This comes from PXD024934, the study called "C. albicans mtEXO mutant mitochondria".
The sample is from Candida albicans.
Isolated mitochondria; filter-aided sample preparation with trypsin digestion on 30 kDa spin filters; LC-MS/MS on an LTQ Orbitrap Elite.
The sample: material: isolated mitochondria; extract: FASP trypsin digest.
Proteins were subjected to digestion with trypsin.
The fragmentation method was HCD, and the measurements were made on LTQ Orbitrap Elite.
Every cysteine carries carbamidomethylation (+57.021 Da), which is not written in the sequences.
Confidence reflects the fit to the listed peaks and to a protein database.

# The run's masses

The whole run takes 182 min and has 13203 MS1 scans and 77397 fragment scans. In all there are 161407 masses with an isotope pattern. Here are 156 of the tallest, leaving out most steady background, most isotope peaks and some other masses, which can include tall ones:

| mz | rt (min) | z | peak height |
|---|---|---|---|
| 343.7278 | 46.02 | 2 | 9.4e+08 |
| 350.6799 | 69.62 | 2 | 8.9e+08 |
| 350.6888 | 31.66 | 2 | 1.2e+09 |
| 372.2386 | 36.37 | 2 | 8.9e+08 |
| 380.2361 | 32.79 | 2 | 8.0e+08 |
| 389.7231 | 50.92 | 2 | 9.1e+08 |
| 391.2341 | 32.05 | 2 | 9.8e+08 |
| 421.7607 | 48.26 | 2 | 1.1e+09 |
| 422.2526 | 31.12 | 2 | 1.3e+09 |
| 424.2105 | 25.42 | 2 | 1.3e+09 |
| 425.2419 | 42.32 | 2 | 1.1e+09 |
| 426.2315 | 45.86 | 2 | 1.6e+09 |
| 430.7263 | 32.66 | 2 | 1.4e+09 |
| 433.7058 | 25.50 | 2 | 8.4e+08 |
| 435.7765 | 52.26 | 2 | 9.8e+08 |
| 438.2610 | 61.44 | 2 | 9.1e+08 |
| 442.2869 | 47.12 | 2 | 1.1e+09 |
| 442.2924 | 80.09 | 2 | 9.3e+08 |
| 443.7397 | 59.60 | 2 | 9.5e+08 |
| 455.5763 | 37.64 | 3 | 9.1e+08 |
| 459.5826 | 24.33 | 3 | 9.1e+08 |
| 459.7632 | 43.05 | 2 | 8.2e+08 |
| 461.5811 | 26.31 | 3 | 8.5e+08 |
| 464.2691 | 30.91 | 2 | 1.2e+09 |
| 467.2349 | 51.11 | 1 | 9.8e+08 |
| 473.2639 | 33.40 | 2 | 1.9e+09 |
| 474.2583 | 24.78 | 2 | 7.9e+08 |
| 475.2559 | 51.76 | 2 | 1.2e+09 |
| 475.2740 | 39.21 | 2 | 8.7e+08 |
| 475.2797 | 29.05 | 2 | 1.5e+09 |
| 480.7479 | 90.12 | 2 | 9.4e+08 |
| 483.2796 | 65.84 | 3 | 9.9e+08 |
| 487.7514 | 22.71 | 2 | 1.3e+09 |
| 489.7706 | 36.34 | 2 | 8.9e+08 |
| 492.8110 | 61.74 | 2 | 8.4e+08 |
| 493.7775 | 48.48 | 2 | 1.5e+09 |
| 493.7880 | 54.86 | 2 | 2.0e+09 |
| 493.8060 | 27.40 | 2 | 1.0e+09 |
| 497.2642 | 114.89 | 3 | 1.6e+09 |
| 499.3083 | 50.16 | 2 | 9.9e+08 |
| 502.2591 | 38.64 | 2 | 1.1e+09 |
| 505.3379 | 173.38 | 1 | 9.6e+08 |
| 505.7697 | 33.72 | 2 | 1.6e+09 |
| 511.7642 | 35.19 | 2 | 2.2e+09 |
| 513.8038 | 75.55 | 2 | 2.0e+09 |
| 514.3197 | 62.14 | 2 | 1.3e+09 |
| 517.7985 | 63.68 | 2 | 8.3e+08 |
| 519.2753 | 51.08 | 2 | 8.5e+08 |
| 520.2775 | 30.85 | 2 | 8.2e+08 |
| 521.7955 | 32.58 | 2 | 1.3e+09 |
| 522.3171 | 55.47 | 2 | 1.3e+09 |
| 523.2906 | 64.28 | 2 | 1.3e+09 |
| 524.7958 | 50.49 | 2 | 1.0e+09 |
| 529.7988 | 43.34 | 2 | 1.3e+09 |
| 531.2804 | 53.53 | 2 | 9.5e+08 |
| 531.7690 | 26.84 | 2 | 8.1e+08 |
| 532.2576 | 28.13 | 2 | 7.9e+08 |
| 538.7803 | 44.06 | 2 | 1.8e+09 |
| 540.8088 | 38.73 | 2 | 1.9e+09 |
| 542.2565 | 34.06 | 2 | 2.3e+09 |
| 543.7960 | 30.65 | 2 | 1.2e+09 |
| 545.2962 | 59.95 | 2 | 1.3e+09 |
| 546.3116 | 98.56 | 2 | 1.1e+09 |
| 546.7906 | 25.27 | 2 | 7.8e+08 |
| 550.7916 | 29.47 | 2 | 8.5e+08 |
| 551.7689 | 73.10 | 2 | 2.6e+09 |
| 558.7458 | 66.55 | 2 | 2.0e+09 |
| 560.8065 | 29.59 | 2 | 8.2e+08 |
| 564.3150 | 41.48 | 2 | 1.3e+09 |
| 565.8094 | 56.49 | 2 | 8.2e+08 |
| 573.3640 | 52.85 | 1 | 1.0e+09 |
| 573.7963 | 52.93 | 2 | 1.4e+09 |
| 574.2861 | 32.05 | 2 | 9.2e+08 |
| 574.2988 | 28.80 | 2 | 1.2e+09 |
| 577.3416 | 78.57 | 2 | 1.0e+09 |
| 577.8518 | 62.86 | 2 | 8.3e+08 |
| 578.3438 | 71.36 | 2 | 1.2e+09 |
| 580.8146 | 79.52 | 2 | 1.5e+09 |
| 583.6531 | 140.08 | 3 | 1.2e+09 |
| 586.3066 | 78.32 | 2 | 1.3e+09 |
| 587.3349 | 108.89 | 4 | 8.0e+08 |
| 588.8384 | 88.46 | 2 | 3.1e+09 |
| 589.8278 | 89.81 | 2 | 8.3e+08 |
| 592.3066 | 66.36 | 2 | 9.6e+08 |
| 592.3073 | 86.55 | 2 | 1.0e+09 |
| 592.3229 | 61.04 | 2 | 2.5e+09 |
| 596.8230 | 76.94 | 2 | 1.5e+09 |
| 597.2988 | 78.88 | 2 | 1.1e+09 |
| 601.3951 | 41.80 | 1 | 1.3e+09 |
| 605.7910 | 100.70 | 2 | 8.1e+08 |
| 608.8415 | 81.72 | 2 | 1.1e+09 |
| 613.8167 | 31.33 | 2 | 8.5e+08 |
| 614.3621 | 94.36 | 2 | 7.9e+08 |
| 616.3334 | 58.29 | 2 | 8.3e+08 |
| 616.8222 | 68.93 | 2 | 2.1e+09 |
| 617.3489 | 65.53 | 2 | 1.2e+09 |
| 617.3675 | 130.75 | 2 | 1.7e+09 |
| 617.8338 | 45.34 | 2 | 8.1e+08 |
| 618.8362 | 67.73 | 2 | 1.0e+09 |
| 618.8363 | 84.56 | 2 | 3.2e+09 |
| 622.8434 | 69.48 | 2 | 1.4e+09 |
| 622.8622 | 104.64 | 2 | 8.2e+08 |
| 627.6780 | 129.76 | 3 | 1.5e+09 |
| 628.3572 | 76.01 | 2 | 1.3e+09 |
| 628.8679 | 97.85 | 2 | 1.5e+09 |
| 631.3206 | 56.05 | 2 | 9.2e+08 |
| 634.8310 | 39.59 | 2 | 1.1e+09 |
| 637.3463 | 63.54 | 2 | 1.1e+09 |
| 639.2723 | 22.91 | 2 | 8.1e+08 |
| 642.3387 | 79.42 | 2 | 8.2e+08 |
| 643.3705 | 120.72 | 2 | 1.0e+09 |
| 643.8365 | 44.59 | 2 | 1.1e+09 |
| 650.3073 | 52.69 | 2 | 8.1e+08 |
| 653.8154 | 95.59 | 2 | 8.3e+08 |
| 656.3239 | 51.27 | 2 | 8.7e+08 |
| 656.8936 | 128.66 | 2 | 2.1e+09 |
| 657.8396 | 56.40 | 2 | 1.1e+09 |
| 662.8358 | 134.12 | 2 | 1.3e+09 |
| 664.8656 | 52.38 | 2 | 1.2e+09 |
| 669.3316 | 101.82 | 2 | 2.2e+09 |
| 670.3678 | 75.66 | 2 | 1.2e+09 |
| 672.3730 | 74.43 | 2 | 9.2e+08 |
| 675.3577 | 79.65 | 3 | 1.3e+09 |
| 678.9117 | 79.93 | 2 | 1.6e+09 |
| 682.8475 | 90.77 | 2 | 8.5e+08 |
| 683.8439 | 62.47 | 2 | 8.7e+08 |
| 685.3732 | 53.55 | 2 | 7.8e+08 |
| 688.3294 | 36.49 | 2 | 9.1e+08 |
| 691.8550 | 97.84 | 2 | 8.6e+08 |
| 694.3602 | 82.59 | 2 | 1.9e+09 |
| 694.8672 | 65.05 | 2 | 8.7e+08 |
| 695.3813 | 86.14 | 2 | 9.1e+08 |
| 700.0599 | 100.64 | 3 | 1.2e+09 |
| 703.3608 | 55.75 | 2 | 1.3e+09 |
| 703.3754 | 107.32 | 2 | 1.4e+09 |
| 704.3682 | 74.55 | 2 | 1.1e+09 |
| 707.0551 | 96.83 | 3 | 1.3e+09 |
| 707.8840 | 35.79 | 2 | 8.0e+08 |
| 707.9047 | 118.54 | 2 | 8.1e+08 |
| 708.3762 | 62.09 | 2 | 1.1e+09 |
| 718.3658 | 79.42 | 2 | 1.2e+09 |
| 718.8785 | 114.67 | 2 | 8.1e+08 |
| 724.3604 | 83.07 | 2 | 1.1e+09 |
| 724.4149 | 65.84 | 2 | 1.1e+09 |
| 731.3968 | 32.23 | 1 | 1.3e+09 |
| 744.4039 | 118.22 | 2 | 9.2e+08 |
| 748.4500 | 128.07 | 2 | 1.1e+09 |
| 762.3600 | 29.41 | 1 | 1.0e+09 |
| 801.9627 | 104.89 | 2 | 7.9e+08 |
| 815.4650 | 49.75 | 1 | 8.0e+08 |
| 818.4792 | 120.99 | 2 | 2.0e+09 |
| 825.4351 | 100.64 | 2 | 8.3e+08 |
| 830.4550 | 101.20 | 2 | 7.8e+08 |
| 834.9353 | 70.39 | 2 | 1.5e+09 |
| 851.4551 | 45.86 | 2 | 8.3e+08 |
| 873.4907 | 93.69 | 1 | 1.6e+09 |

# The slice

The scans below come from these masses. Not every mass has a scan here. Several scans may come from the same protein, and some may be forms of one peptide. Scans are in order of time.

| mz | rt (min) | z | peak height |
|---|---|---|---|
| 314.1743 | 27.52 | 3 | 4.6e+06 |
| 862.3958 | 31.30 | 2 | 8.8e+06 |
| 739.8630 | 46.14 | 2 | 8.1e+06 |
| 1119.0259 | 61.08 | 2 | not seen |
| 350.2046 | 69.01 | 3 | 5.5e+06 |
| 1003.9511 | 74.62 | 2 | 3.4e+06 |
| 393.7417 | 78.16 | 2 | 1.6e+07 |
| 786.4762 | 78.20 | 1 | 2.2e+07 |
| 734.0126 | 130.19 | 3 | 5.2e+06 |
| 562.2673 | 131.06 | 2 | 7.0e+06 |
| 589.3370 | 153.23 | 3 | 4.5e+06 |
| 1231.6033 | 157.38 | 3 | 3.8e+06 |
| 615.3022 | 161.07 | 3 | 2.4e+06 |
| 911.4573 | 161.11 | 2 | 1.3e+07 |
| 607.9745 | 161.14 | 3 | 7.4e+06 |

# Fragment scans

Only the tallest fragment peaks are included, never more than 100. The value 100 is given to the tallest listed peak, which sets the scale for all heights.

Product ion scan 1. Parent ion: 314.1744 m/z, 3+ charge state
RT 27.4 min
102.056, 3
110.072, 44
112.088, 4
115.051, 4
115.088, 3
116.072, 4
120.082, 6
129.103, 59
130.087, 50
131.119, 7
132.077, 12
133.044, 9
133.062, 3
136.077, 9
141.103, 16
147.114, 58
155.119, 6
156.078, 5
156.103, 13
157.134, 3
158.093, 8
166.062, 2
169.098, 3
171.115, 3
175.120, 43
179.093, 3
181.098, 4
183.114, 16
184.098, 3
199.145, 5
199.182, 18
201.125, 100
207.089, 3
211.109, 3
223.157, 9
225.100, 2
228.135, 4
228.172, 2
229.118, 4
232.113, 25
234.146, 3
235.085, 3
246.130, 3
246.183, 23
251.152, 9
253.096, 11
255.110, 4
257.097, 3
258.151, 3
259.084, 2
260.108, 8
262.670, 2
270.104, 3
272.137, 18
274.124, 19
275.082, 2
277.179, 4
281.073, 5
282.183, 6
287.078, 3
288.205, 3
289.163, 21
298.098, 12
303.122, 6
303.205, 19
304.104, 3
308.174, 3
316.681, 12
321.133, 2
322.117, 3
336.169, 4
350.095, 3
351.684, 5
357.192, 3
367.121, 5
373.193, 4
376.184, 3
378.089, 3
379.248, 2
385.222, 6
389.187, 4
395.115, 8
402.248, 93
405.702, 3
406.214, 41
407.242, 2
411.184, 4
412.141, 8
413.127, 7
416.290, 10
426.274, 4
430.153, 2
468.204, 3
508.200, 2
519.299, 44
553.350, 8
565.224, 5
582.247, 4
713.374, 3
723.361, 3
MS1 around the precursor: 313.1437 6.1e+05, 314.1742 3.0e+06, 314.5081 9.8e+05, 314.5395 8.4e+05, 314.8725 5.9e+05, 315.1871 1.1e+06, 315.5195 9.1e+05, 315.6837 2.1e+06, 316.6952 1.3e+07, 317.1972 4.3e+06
Assignment: LNCHIGVK
Probability: 99%
Other contenders: none in contention
Source protein: Ubiquitin carboxyl-terminal hydrolase (UBP6, A0A1D8PC77)
Identified fragments: 129.10: y(1)-H2O | 147.11: y(1) | 130.09: y(1)-NH3 | 110.07: immonium H | 246.18: y(2) | 303.21: y(3) | 416.29: y(4) | 133.04: immonium C(cam) | 412.14: internal-NCH | 553.35: y(5) | 277.18: y(5)²⁺ | 228.14: b(2) | 411.18: internal-CHI | 389.19: b(7)-NH3²⁺ | 308.17: precursor-H2O³⁺ | 405.70: y(7)-NH3²⁺ | 211.11: b(2)-NH3 | 357.19: y(6)²⁺ | 713.37: y(6) | 468.20: internal-CHIG | 508.20: b(4)-NH3 | 228.17: y(2)-H2O | 407.24: internal-HIGV

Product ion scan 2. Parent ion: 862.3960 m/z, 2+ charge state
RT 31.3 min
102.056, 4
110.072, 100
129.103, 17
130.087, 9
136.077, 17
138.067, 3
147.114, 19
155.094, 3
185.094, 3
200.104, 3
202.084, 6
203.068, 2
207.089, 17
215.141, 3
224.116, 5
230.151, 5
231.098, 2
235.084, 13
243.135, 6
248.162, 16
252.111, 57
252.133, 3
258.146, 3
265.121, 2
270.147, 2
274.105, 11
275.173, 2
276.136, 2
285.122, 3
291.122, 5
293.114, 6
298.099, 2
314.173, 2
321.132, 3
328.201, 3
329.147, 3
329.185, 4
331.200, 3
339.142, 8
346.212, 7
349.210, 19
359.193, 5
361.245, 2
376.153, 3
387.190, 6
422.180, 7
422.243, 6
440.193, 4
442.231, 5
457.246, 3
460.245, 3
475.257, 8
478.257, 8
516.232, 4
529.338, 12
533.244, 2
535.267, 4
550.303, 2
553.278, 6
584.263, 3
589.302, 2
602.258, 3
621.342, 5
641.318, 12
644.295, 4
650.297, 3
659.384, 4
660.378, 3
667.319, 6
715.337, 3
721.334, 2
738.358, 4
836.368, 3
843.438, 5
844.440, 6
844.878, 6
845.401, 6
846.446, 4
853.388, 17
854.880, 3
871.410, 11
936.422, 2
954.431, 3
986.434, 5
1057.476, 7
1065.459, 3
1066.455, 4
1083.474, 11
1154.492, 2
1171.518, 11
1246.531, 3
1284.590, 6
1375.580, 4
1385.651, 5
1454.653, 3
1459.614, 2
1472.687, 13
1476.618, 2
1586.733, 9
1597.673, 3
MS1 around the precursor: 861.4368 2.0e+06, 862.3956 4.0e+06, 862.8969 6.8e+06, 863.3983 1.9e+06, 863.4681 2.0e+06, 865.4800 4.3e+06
Assignment: HNSTLNADTEYETTK
Probability: 99%
Other contenders: none in contention
Source protein: Ubiquitin carboxyl-terminal hydrolase (UBP6, A0A1D8PC77)
Identified fragments: 110.07: immonium H | 252.11: b(2) | 349.21: y(3) | 147.11: y(1) | 136.08: immonium Y | 853.39: b(8) | 129.10: y(1)-H2O | 248.16: y(2) | 235.08: b(2)-NH3 | 1472.69: y(13) | 641.32: y(5) | 1171.52: y(10) | 871.41: y(7) | 1083.47: b(10) | 1586.73: y(14) | 130.09: y(1)-NH3 | 339.14: b(3) | 478.26: y(4) | 1057.48: y(9) | 422.18: b(4)-H2O | 667.32: b(6) | 293.11: internal-EY | 553.28: b(5) | 202.08: internal-NS | 1284.59: y(11) | 986.43: y(8) | 1385.65: y(12) | 230.15: y(2)-H2O | 224.12: a(2) | 102.06: immonium E | 1375.58: b(12) | 738.36: b(7) | 440.19: b(4) | 1066.46: b(10)-NH3 | 329.19: internal-TLN | 535.27: b(5)-H2O | 215.14: internal-TL | 1454.65: y(13)-H2O | 1246.53: b(11) | 650.30: b(6)-NH3 | 836.37: b(8)-NH3 | 331.20: y(3)-H2O | 1065.46: b(10)-H2O | 954.43: b(9) | 460.25: y(4)-H2O | 321.13: b(3)-H2O | 265.12: internal-EY-CO | 533.24: b(10)-H2O²⁺ | 936.42: b(9)-H2O | 721.33: b(7)-NH3 | 231.10: internal-TE | 1154.49: y(10)-NH3 | 1476.62: b(13) | 1459.61: b(13)-NH3

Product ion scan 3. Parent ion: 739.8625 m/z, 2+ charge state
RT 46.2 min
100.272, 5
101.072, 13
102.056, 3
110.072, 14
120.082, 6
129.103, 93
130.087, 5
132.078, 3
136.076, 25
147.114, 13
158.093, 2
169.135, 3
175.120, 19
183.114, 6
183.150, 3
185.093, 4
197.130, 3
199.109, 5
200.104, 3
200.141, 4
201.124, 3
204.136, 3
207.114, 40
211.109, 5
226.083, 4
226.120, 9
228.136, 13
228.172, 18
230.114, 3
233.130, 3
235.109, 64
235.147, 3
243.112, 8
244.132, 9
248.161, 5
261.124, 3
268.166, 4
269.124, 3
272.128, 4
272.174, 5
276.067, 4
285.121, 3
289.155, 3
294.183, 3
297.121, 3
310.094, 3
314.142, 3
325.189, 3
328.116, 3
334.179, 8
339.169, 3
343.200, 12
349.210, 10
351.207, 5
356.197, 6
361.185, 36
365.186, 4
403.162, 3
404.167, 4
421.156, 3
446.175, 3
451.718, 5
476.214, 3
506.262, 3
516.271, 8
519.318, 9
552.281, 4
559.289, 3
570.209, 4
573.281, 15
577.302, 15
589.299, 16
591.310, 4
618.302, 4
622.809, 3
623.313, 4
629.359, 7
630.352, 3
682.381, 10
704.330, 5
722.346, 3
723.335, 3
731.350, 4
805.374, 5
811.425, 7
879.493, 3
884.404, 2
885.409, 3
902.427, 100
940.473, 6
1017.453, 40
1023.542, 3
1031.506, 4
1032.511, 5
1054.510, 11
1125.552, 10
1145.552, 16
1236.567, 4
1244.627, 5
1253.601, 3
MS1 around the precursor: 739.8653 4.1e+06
Assignment: AYVKDPTDLDGER
Probability: 99%
Other contenders: none in contention
Source protein: Ubiquitin carboxyl-terminal hydrolase (UBP6, A0A1D8PC77)
Identified fragments: 902.43: y(8) | 235.11: b(2) | 207.11: a(2) | 1017.45: y(9) | 361.19: y(3) | 136.08: immonium Y | 175.12: y(1) | 228.17: internal-VK | 1145.55: y(10) | 589.30: y(5) | 573.28: y(10)²⁺ | 577.30: b(5) | 343.20: internal-VKD | 244.13: internal-KD | 334.18: b(3) | 199.11: internal-PT | 704.33: y(6) | 1244.63: y(11) | 451.72: y(8)²⁺ | 805.37: y(7) | 731.35: precursor-NH3²⁺ | 623.31: y(11)²⁺+i | 622.81: y(11)²⁺ | 559.29: b(5)-H2O | 506.26: internal-YVKD | 885.41: y(8)-NH3 | 476.21: y(4) | 102.06: immonium E | 158.09: y(1)-NH3

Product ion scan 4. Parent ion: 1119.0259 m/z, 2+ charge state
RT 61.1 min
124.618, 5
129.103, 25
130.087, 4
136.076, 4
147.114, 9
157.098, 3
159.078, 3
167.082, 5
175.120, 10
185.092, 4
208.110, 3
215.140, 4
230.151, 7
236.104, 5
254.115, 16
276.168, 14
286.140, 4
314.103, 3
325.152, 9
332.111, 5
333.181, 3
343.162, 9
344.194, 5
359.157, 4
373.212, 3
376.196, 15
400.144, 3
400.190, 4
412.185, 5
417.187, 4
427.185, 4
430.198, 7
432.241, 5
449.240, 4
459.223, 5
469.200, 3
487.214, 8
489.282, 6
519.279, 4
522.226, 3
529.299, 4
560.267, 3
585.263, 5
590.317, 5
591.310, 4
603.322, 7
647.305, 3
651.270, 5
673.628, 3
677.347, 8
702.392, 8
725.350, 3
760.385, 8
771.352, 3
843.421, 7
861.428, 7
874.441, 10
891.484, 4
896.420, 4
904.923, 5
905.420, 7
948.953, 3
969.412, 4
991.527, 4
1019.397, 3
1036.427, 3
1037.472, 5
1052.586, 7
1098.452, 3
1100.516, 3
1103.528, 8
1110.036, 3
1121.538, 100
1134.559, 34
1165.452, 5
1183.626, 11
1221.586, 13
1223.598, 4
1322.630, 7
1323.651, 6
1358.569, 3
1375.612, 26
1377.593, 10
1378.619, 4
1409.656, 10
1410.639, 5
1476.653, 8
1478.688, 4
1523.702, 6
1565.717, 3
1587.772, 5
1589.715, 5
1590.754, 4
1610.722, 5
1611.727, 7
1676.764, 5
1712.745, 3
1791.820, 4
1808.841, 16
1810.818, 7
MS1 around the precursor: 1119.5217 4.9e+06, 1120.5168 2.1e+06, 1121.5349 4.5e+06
Assignment: TKNDTSLTPLEQQEEDEMK via the M+1 peak
Probability: 99%
Other contenders: none in contention
Source protein: Ubiquitin carboxyl-terminal hydrolase (UBP6, A0A1D8PC77)
Identified fragments: 1375.61: y(11) | 129.10: y(1)-H2O | 147.11: y(1) | 760.39: b(7) | 1476.65: y(12) | 230.15: b(2) | 843.42: b(8)-H2O | 861.43: b(8) | 651.27: y(5) | 459.22: b(4) | 344.19: b(3) | 1165.45: y(9) | 1589.72: y(13) | 1676.76: y(14) | 130.09: y(1)-NH3 | 1036.43: y(8) | 522.23: y(4) | 1358.57: y(11)-NH3 | 1019.40: y(8)-NH3 | 647.31: b(6) | 560.27: b(5)

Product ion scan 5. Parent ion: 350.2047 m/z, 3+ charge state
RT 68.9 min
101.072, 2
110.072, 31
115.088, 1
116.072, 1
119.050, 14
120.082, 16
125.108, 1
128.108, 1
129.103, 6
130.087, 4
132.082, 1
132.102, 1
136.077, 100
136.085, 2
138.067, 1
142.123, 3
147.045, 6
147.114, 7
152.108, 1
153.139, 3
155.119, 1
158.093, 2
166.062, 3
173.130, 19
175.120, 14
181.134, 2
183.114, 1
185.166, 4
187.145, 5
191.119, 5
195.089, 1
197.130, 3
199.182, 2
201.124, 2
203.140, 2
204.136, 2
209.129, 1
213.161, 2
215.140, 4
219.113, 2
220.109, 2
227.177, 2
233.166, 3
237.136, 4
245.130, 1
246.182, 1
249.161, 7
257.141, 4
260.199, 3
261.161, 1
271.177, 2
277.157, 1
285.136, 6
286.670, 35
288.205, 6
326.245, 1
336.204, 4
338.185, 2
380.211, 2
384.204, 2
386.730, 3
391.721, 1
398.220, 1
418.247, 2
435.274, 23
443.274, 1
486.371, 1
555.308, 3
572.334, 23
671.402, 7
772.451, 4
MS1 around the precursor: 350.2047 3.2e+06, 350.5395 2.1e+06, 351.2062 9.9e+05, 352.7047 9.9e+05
Assignment: YLTVHFIR
Probability: 99%
Other contenders: none in contention
Source protein: Ubiquitin carboxyl-terminal hydrolase (UBP6, A0A1D8PC77)
Identified fragments: 136.08: immonium Y | 286.67: y(4)²⁺ | 110.07: immonium H | 572.33: y(4) | 435.27: y(3) | 173.13: internal-TV-CO | 120.08: immonium F | 175.12: y(1) | 671.40: y(5) | 249.16: a(2) | 288.21: y(2) | 285.14: internal-HF | 187.15: internal-LT-CO | 336.20: y(5)²⁺ | 257.14: internal-HF-CO | 237.14: internal-VH | 772.45: y(6) | 215.14: internal-LT | 233.17: internal-FI-CO | 197.13: internal-LT-H2O | 386.73: y(6)²⁺ | 555.31: y(4)-NH3 | 338.19: internal-TVH | 201.12: internal-TV | 418.25: y(3)-NH3 | 158.09: y(1)-NH3 | 384.20: internal-VHF | 271.18: y(2)-NH3 | 443.27: y(7)²⁺ | 183.11: internal-TV-H2O | 261.16: internal-FI | 398.22: internal-HFI | 277.16: b(2)

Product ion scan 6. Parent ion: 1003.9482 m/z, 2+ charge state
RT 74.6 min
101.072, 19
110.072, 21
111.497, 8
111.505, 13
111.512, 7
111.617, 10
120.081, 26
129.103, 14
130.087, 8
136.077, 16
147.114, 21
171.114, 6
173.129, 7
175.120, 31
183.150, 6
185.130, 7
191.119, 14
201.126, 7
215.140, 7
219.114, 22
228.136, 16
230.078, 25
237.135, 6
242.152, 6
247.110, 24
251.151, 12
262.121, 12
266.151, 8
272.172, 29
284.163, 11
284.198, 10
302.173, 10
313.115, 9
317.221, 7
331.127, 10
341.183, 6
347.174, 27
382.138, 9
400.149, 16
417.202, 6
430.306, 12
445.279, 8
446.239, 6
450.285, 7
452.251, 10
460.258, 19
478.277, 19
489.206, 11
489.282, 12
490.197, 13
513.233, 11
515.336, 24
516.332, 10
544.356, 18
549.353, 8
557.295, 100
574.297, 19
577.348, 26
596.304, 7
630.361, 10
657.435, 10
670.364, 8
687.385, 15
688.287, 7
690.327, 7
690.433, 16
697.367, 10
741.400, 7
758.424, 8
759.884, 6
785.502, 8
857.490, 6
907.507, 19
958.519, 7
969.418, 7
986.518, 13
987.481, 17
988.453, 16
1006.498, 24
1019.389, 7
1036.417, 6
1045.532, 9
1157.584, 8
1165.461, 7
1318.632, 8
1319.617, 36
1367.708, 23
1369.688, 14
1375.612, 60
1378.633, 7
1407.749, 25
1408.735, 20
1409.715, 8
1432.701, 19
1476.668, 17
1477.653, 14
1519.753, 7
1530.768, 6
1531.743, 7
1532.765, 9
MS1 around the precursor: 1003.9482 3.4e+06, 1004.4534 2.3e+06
Assignment: NDTSLTPLEQQEEDEMK
Probability: 90%
Other contenders: none in contention
Source protein: Ubiquitin carboxyl-terminal hydrolase (UBP6, A0A1D8PC77)
Identified fragments: 1375.61: y(11) | 230.08: b(2) | 147.11: y(1) | 101.07: immonium Q | 1476.67: y(12) | 400.15: b(4)-H2O | 129.10: y(1)-H2O | 513.23: b(5)-H2O | 331.13: b(3) | 313.12: b(3)-H2O | 130.09: y(1)-NH3 | 1019.39: y(8)-NH3 | 1165.46: y(9) | 1036.42: y(8)

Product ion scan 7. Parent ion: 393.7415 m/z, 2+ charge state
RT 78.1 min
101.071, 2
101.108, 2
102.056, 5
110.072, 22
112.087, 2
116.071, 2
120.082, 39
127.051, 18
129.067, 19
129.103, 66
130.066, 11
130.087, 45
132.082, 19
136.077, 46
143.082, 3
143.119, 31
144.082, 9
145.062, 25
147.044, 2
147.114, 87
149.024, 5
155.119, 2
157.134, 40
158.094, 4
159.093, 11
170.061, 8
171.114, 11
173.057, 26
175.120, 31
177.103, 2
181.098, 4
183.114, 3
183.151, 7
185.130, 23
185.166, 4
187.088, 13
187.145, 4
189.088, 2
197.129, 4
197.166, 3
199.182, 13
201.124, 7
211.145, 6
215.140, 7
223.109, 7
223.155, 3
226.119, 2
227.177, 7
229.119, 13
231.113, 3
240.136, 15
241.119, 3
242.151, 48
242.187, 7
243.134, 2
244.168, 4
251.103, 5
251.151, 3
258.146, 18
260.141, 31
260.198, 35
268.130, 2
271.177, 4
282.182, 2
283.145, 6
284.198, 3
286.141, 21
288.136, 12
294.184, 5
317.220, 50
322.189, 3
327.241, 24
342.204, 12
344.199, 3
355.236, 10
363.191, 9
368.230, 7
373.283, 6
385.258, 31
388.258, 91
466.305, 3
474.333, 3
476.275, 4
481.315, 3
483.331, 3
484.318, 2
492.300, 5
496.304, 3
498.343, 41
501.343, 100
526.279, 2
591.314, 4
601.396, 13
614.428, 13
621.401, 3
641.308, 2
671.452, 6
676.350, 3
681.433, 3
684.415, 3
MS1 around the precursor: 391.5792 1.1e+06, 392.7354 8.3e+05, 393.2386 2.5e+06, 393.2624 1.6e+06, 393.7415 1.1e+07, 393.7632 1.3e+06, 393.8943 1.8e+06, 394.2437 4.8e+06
Assignment: DGLLAGLK
Probability: 99%
Other contenders: none in contention
Source protein: Ubiquitin carboxyl-terminal hydrolase (UBP6, A0A1D8PC77)
Identified fragments: 501.34: y(5) | 388.26: y(4) | 147.11: y(1) | 129.10: y(1)-H2O | 317.22: y(3) | 242.15: internal-LAG | 130.09: y(1)-NH3 | 260.20: y(2) | 173.06: b(2) | 145.06: a(2) | 286.14: b(3) | 258.15: a(3) | 614.43: y(6) | 355.24: internal-GLLA | 242.19: y(2)-H2O | 671.45: y(7) | 284.20: internal-GLL | 101.11: immonium K | 484.32: y(5)-NH3 | 268.13: b(3)-H2O

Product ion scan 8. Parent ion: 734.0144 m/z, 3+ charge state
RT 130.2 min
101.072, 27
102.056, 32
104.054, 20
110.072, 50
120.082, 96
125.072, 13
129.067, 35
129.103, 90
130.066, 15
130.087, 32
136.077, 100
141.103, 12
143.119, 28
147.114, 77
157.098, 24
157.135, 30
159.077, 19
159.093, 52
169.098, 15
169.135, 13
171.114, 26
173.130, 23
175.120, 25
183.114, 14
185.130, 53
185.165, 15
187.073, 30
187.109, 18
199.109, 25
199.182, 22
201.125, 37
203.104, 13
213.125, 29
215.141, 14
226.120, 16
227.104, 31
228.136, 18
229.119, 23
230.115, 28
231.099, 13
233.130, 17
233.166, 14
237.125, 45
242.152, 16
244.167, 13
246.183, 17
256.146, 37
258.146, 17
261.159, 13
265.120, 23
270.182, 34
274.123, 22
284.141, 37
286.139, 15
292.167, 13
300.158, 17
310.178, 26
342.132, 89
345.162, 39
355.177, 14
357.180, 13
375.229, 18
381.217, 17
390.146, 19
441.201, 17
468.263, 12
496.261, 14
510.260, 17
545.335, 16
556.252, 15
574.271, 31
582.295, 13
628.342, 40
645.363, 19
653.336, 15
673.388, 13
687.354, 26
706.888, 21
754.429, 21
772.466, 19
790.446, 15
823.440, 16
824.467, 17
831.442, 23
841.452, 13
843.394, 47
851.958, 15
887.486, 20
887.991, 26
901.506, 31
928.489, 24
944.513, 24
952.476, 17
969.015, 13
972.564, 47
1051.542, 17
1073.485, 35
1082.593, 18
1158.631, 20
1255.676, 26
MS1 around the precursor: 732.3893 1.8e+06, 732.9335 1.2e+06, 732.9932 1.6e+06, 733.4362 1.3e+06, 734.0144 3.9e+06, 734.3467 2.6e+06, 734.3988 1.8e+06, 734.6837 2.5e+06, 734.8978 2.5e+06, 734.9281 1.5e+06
Assignment: TQCLAIPEDVTEGFEEAYK
Probability: 99%
Other contenders: none in contention
Source protein: Ubiquitin carboxyl-terminal hydrolase (UBP6, A0A1D8PC77)
Identified fragments: 136.08: immonium Y | 120.08: immonium F | 129.10: y(1)-H2O | 342.13: internal-PED | 147.11: y(1) | 843.39: y(7) | 345.16: internal-CLA | 1073.49: y(9) | 102.06: immonium E | 130.09: y(1)-NH3 | 574.27: b(5) | 230.12: b(2) | 101.07: immonium Q | 310.18: y(2) | 687.35: b(6) | 390.15: b(3) | 441.20: internal-PEDV | 381.22: y(3) | 510.26: y(4) | 292.17: y(2)-H2O

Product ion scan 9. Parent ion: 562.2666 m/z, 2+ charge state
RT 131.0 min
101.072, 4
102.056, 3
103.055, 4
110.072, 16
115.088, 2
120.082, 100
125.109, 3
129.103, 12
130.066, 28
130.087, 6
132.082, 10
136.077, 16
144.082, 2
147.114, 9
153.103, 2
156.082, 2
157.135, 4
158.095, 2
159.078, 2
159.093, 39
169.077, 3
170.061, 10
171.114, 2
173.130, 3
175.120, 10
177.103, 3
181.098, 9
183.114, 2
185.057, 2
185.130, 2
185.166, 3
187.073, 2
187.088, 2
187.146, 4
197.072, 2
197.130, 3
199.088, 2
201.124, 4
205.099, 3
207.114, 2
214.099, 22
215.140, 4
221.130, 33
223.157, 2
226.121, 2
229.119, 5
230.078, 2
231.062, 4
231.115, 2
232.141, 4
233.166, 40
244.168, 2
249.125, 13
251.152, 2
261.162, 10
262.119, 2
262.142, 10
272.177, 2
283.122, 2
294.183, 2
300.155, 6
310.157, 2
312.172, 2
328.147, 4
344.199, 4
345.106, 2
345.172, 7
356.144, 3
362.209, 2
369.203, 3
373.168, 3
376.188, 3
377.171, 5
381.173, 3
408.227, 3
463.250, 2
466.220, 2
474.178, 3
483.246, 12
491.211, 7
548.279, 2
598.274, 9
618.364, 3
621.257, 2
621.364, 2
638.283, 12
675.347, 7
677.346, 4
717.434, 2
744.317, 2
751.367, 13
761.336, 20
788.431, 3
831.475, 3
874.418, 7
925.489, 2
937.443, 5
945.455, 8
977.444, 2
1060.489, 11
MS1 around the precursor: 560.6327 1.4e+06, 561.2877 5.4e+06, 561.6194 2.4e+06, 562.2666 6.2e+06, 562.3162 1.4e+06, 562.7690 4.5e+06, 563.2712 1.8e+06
Assignment: WWLFNDDK
Probability: 99%
Other contenders: none in contention
Source protein: Ubiquitin carboxyl-terminal hydrolase (UBP6, A0A1D8PC77)
Identified fragments: 120.08: immonium F | 159.09: immonium W | 751.37: y(6) | 638.28: y(5) | 129.10: y(1)-H2O | 262.14: y(2) | 147.11: y(1) | 491.21: y(4) | 345.17: a(2) | 130.09: y(1)-NH3 | 937.44: y(7) | 377.17: y(3) | 376.19: y(6)²⁺ | 373.17: b(2) | 345.11: internal-NDD | 621.26: y(5)-NH3
Probable second peptide in the scan: FITFLDAIYDNHGR (3+), giving 175.12: y(1) | 232.14: y(2) | 261.16: b(2) | 362.21: b(3) | 369.20: y(3) | 483.25: y(4) | 598.27: y(5) | 761.34: y(6) | 874.42: y(7) | 945.46: y(8) | 1060.49: y(9)

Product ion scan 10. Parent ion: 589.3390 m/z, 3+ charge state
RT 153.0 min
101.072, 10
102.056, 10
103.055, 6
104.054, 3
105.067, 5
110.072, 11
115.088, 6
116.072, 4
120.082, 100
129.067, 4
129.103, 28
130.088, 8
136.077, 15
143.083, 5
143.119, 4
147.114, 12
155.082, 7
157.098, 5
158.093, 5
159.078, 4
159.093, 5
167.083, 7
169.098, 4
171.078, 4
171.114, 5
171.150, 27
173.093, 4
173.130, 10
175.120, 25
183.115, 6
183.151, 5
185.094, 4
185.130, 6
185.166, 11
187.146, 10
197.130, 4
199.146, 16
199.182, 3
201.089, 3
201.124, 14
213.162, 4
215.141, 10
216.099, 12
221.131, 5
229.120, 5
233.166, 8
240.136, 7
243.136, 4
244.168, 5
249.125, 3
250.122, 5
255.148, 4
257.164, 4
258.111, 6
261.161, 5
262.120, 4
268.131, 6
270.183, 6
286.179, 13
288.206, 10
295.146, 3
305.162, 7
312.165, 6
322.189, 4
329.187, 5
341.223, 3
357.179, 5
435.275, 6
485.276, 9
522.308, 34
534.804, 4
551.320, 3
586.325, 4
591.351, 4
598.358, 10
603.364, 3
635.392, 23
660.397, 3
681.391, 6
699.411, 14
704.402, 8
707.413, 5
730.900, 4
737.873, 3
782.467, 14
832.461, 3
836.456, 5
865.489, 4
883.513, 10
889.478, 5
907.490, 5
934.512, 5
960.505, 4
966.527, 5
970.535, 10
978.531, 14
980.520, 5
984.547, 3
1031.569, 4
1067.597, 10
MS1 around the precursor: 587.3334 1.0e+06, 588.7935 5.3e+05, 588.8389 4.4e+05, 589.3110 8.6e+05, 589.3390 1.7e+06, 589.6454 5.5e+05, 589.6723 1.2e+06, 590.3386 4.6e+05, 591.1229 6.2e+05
Assignment: KQEVITPSTFLSLFR
Probability: 99%
Other contenders: none in contention
Source protein: Ubiquitin carboxyl-terminal hydrolase (UBP6, A0A1D8PC77)
Identified fragments: 120.08: immonium F | 522.31: y(4) | 175.12: y(1) | 635.39: y(5) | 782.47: y(6) | 699.41: b(6) | 970.54: y(8) | 883.51: y(7) | 102.06: immonium E | 598.36: b(5) | 1067.60: y(9) | 101.07: immonium Q | 485.28: b(4) | 240.14: b(2)-NH3 | 305.16: y(2)-NH3 | 435.28: y(3) | 681.39: b(6)-H2O | 966.53: b(9)-H2O | 158.09: y(1)-NH3 | 357.18: internal-QEV | 185.09: b(3)-NH3²⁺ | 257.16: b(2) | 322.19: y(2) | 865.49: b(8)-H2O | 984.55: b(9)

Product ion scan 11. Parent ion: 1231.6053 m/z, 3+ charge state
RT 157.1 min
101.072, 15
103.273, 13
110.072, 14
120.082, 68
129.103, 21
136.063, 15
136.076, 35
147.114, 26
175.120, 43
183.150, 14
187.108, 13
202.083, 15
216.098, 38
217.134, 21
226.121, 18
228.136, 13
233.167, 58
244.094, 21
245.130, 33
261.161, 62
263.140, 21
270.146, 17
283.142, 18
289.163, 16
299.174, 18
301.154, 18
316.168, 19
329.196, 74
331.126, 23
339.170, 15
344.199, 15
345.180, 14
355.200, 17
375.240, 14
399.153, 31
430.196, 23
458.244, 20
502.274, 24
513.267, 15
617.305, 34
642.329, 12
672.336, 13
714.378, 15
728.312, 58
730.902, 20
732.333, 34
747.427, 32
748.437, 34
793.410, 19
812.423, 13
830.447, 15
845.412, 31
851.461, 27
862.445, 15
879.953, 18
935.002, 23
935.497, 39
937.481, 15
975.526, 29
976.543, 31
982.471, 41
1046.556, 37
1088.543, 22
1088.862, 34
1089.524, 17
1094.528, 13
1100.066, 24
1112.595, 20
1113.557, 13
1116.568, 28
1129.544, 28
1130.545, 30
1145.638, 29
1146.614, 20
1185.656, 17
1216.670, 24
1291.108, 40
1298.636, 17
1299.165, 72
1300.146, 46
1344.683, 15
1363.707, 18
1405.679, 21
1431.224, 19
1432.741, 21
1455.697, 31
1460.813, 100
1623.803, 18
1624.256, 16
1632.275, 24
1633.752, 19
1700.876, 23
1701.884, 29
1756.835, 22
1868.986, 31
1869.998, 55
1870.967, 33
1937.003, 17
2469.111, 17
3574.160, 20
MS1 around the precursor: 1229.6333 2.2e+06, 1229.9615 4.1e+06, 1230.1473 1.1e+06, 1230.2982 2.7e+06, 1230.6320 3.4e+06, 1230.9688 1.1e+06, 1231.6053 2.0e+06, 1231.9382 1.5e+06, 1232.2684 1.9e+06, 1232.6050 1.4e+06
Assignment: VSNEPSGLTNLGNTCYLNSSLQTIFHIDDVNNR
Probability: 90%
Other contenders: none in contention
Source protein: Ubiquitin carboxyl-terminal hydrolase (UBP6, A0A1D8PC77)
Identified fragments: 120.08: immonium F | 175.12: y(1) | 982.47: y(8) | 1291.11: y(22)²⁺ | 136.08: immonium Y | 617.31: y(5) | 732.33: y(6) | 845.41: y(7) | 1130.55: y(9)+i | 1129.54: y(9) | 1632.28: y(29)²⁺ | 502.27: y(4) | 331.13: internal-SNE | 430.20: b(4) | 301.15: b(3) | 283.14: b(3)-H2O | 1623.80: y(29)-NH3²⁺ | 879.95: y(15)²⁺ | 355.20: internal-PSGL | 289.16: y(2) | 101.07: immonium Q | 110.07: immonium H | 672.34: y(11)²⁺ | 187.11: b(2)

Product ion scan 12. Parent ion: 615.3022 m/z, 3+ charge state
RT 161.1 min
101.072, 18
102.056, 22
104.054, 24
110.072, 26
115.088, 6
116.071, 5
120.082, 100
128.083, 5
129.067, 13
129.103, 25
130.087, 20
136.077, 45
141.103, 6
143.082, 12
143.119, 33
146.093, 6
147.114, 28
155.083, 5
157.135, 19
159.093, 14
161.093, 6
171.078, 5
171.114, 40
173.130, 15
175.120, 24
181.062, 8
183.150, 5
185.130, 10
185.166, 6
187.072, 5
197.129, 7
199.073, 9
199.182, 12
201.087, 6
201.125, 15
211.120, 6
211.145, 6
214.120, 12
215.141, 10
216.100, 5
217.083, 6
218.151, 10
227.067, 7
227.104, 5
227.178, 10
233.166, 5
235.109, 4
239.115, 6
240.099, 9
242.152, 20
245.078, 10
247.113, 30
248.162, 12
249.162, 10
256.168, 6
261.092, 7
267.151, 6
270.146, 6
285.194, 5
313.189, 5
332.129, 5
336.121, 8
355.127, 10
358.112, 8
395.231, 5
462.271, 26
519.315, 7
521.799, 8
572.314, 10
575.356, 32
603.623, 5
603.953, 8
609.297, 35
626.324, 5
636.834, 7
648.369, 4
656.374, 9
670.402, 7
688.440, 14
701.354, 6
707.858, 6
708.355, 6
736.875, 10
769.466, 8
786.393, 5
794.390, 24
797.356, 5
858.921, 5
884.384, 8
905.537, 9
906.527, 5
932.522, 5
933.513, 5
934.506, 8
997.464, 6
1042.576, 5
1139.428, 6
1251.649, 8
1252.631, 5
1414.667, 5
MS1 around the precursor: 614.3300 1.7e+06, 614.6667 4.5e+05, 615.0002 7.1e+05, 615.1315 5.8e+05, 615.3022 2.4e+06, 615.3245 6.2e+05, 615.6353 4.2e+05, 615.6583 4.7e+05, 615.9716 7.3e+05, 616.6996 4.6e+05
Assignment: QQDAEEAFSQILSSLR + a sodium ion in place of a proton (+21.982 Da) (site open)
Probability: 90%
Other contenders: none in contention
Source protein: Ubiquitin carboxyl-terminal hydrolase (UBP6, A0A1D8PC77)
Identified fragments: 120.08: immonium F | 609.30: precursor-H2O³⁺ | 575.36: y(5) | 462.27: y(4) | 175.12: y(1) | 794.39: y(14)²⁺ | 102.06: immonium E | 101.07: a(1) | 688.44: y(6) | 355.13: b(3)-NH3 | 736.88: y(13)²⁺ | 240.10: b(2)-NH3 | 636.83: y(11)²⁺ | 1139.43: b(10)-NH3 | 239.12: b(2)-H2O | 701.35: y(12)²⁺

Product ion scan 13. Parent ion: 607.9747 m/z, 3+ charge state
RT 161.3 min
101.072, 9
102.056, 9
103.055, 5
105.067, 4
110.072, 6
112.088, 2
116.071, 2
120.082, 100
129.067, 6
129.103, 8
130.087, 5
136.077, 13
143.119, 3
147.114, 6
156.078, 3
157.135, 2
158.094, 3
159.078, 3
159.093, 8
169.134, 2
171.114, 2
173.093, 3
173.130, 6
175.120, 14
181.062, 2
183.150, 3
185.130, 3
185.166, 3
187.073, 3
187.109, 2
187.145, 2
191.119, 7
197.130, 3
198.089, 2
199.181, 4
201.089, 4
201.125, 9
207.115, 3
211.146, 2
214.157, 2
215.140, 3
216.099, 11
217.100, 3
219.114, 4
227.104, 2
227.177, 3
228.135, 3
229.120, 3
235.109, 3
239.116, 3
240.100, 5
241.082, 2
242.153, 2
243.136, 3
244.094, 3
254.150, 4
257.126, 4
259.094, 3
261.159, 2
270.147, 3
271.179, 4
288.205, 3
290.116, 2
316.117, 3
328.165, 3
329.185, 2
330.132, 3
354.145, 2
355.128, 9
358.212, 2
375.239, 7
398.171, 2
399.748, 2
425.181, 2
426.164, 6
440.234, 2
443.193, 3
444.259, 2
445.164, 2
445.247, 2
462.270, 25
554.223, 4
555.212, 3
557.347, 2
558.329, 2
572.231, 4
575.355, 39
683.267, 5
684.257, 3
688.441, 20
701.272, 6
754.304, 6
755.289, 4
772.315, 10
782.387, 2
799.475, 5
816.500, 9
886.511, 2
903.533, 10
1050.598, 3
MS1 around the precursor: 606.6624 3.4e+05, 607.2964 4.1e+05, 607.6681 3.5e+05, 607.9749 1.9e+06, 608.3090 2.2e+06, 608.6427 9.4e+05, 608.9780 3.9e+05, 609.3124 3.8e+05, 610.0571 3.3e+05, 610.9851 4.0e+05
Compared with scan 12, this peptide measures about 21.98 Da lighter. Recurring here: scan 12's y(1), y(4), y(5) and y(6).
Assignment: QQDAEEAFSQILSSLR
Probability: 99%
Other contenders: none in contention
Source protein: Ubiquitin carboxyl-terminal hydrolase (UBP6, A0A1D8PC77)
Identified fragments: 120.08: immonium F | 575.36: y(5) | 462.27: y(4) | 688.44: y(6) | 175.12: y(1) | 216.10: internal-SQ | 903.53: y(8) | 772.32: b(7) | 201.13: internal-LS | 102.06: immonium E | 101.07: a(1) | 816.50: y(7) | 355.13: b(3)-NH3 | 191.12: internal-AF-CO | 375.24: y(3) | 426.16: b(4)-NH3 | 173.13: internal-LS-CO | 754.30: b(7)-H2O | 701.27: b(6) | 683.27: b(6)-H2O | 240.10: b(2)-NH3 | 799.48: y(7)-NH3 | 257.13: b(2) | 199.18: internal-IL-CO | 201.09: internal-AE | 755.29: b(7)-NH3 | 554.22: b(5)-H2O | 572.23: b(5) | 271.18: y(2)-NH3 | 219.11: internal-AF | 555.21: b(5)-NH3 | 217.10: internal-FS-H2O | 235.11: internal-FS | 259.09: internal-EE | 684.26: b(6)-NH3 | 443.19: b(4) | 173.09: internal-AE-CO | 288.21: y(2) | 187.07: internal-DA | 330.13: internal-AEE | 227.18: internal-IL | 1050.60: y(9) | 244.09: internal-QD | 239.12: b(2)-H2O | 316.12: internal-DAE | 158.09: y(1)-NH3 | 159.08: internal-DA-CO | 207.12: internal-FS-CO | 557.35: y(5)-H2O | 329.19: internal-SQI | 399.75: y(7)-H2O²⁺ | 354.15: b(3)-H2O | 242.15: internal-QI | 445.25: y(4)-NH3 | 425.18: b(4)-H2O | 558.33: y(5)-NH3 | 358.21: y(3)-NH3 | 241.08: internal-EE-H2O | 886.51: y(8)-NH3 | 444.26: y(4)-H2O | 112.09: immonium R-NH3 | 214.16: internal-QI-CO | 198.09: internal-SQ-H2O

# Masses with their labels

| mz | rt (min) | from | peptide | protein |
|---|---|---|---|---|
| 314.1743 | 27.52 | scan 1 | LNCHIGVK | UBP6 |
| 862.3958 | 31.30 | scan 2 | HNSTLNADTEYETTK | UBP6 |
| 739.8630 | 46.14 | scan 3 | AYVKDPTDLDGER | UBP6 |
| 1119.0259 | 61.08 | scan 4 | TKNDTSLTPLEQQEEDEMK via the M+1 peak | UBP6 |
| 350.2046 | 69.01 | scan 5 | YLTVHFIR | UBP6 |
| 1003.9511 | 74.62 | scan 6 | NDTSLTPLEQQEEDEMK | UBP6 |
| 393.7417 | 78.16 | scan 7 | DGLLAGLK | UBP6 |
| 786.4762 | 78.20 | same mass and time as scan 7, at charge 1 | DGLLAGLK | UBP6 |
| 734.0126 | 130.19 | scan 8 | TQCLAIPEDVTEGFEEAYK | UBP6 |
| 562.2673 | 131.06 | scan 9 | WWLFNDDK | UBP6 |
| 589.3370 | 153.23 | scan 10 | KQEVITPSTFLSLFR | UBP6 |
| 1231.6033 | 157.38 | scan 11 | VSNEPSGLTNLGNTCYLNSSLQTIFHIDDVNNR | UBP6 |
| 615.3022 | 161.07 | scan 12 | QQDAEEAFSQILSSLR, carrying a sodium ion in place of a proton (+21.982 Da) at an undetermined site | UBP6 |
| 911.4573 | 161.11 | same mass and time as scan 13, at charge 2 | QQDAEEAFSQILSSLR | UBP6 |
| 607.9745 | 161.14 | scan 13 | QQDAEEAFSQILSSLR | UBP6 |

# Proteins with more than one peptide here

- Scans 1, 2, 3, 4, 5, 6, 7, 8, 9, 10, 11, 12 and 13: 12 peptides of Ubiquitin carboxyl-terminal hydrolase (UBP6, A0A1D8PC77). These scans cover residues 98-130, 160-174, 190-205, 222-248, 254-261, 267-281, 289-296, 357-375 and 427-447 of its 478 residues.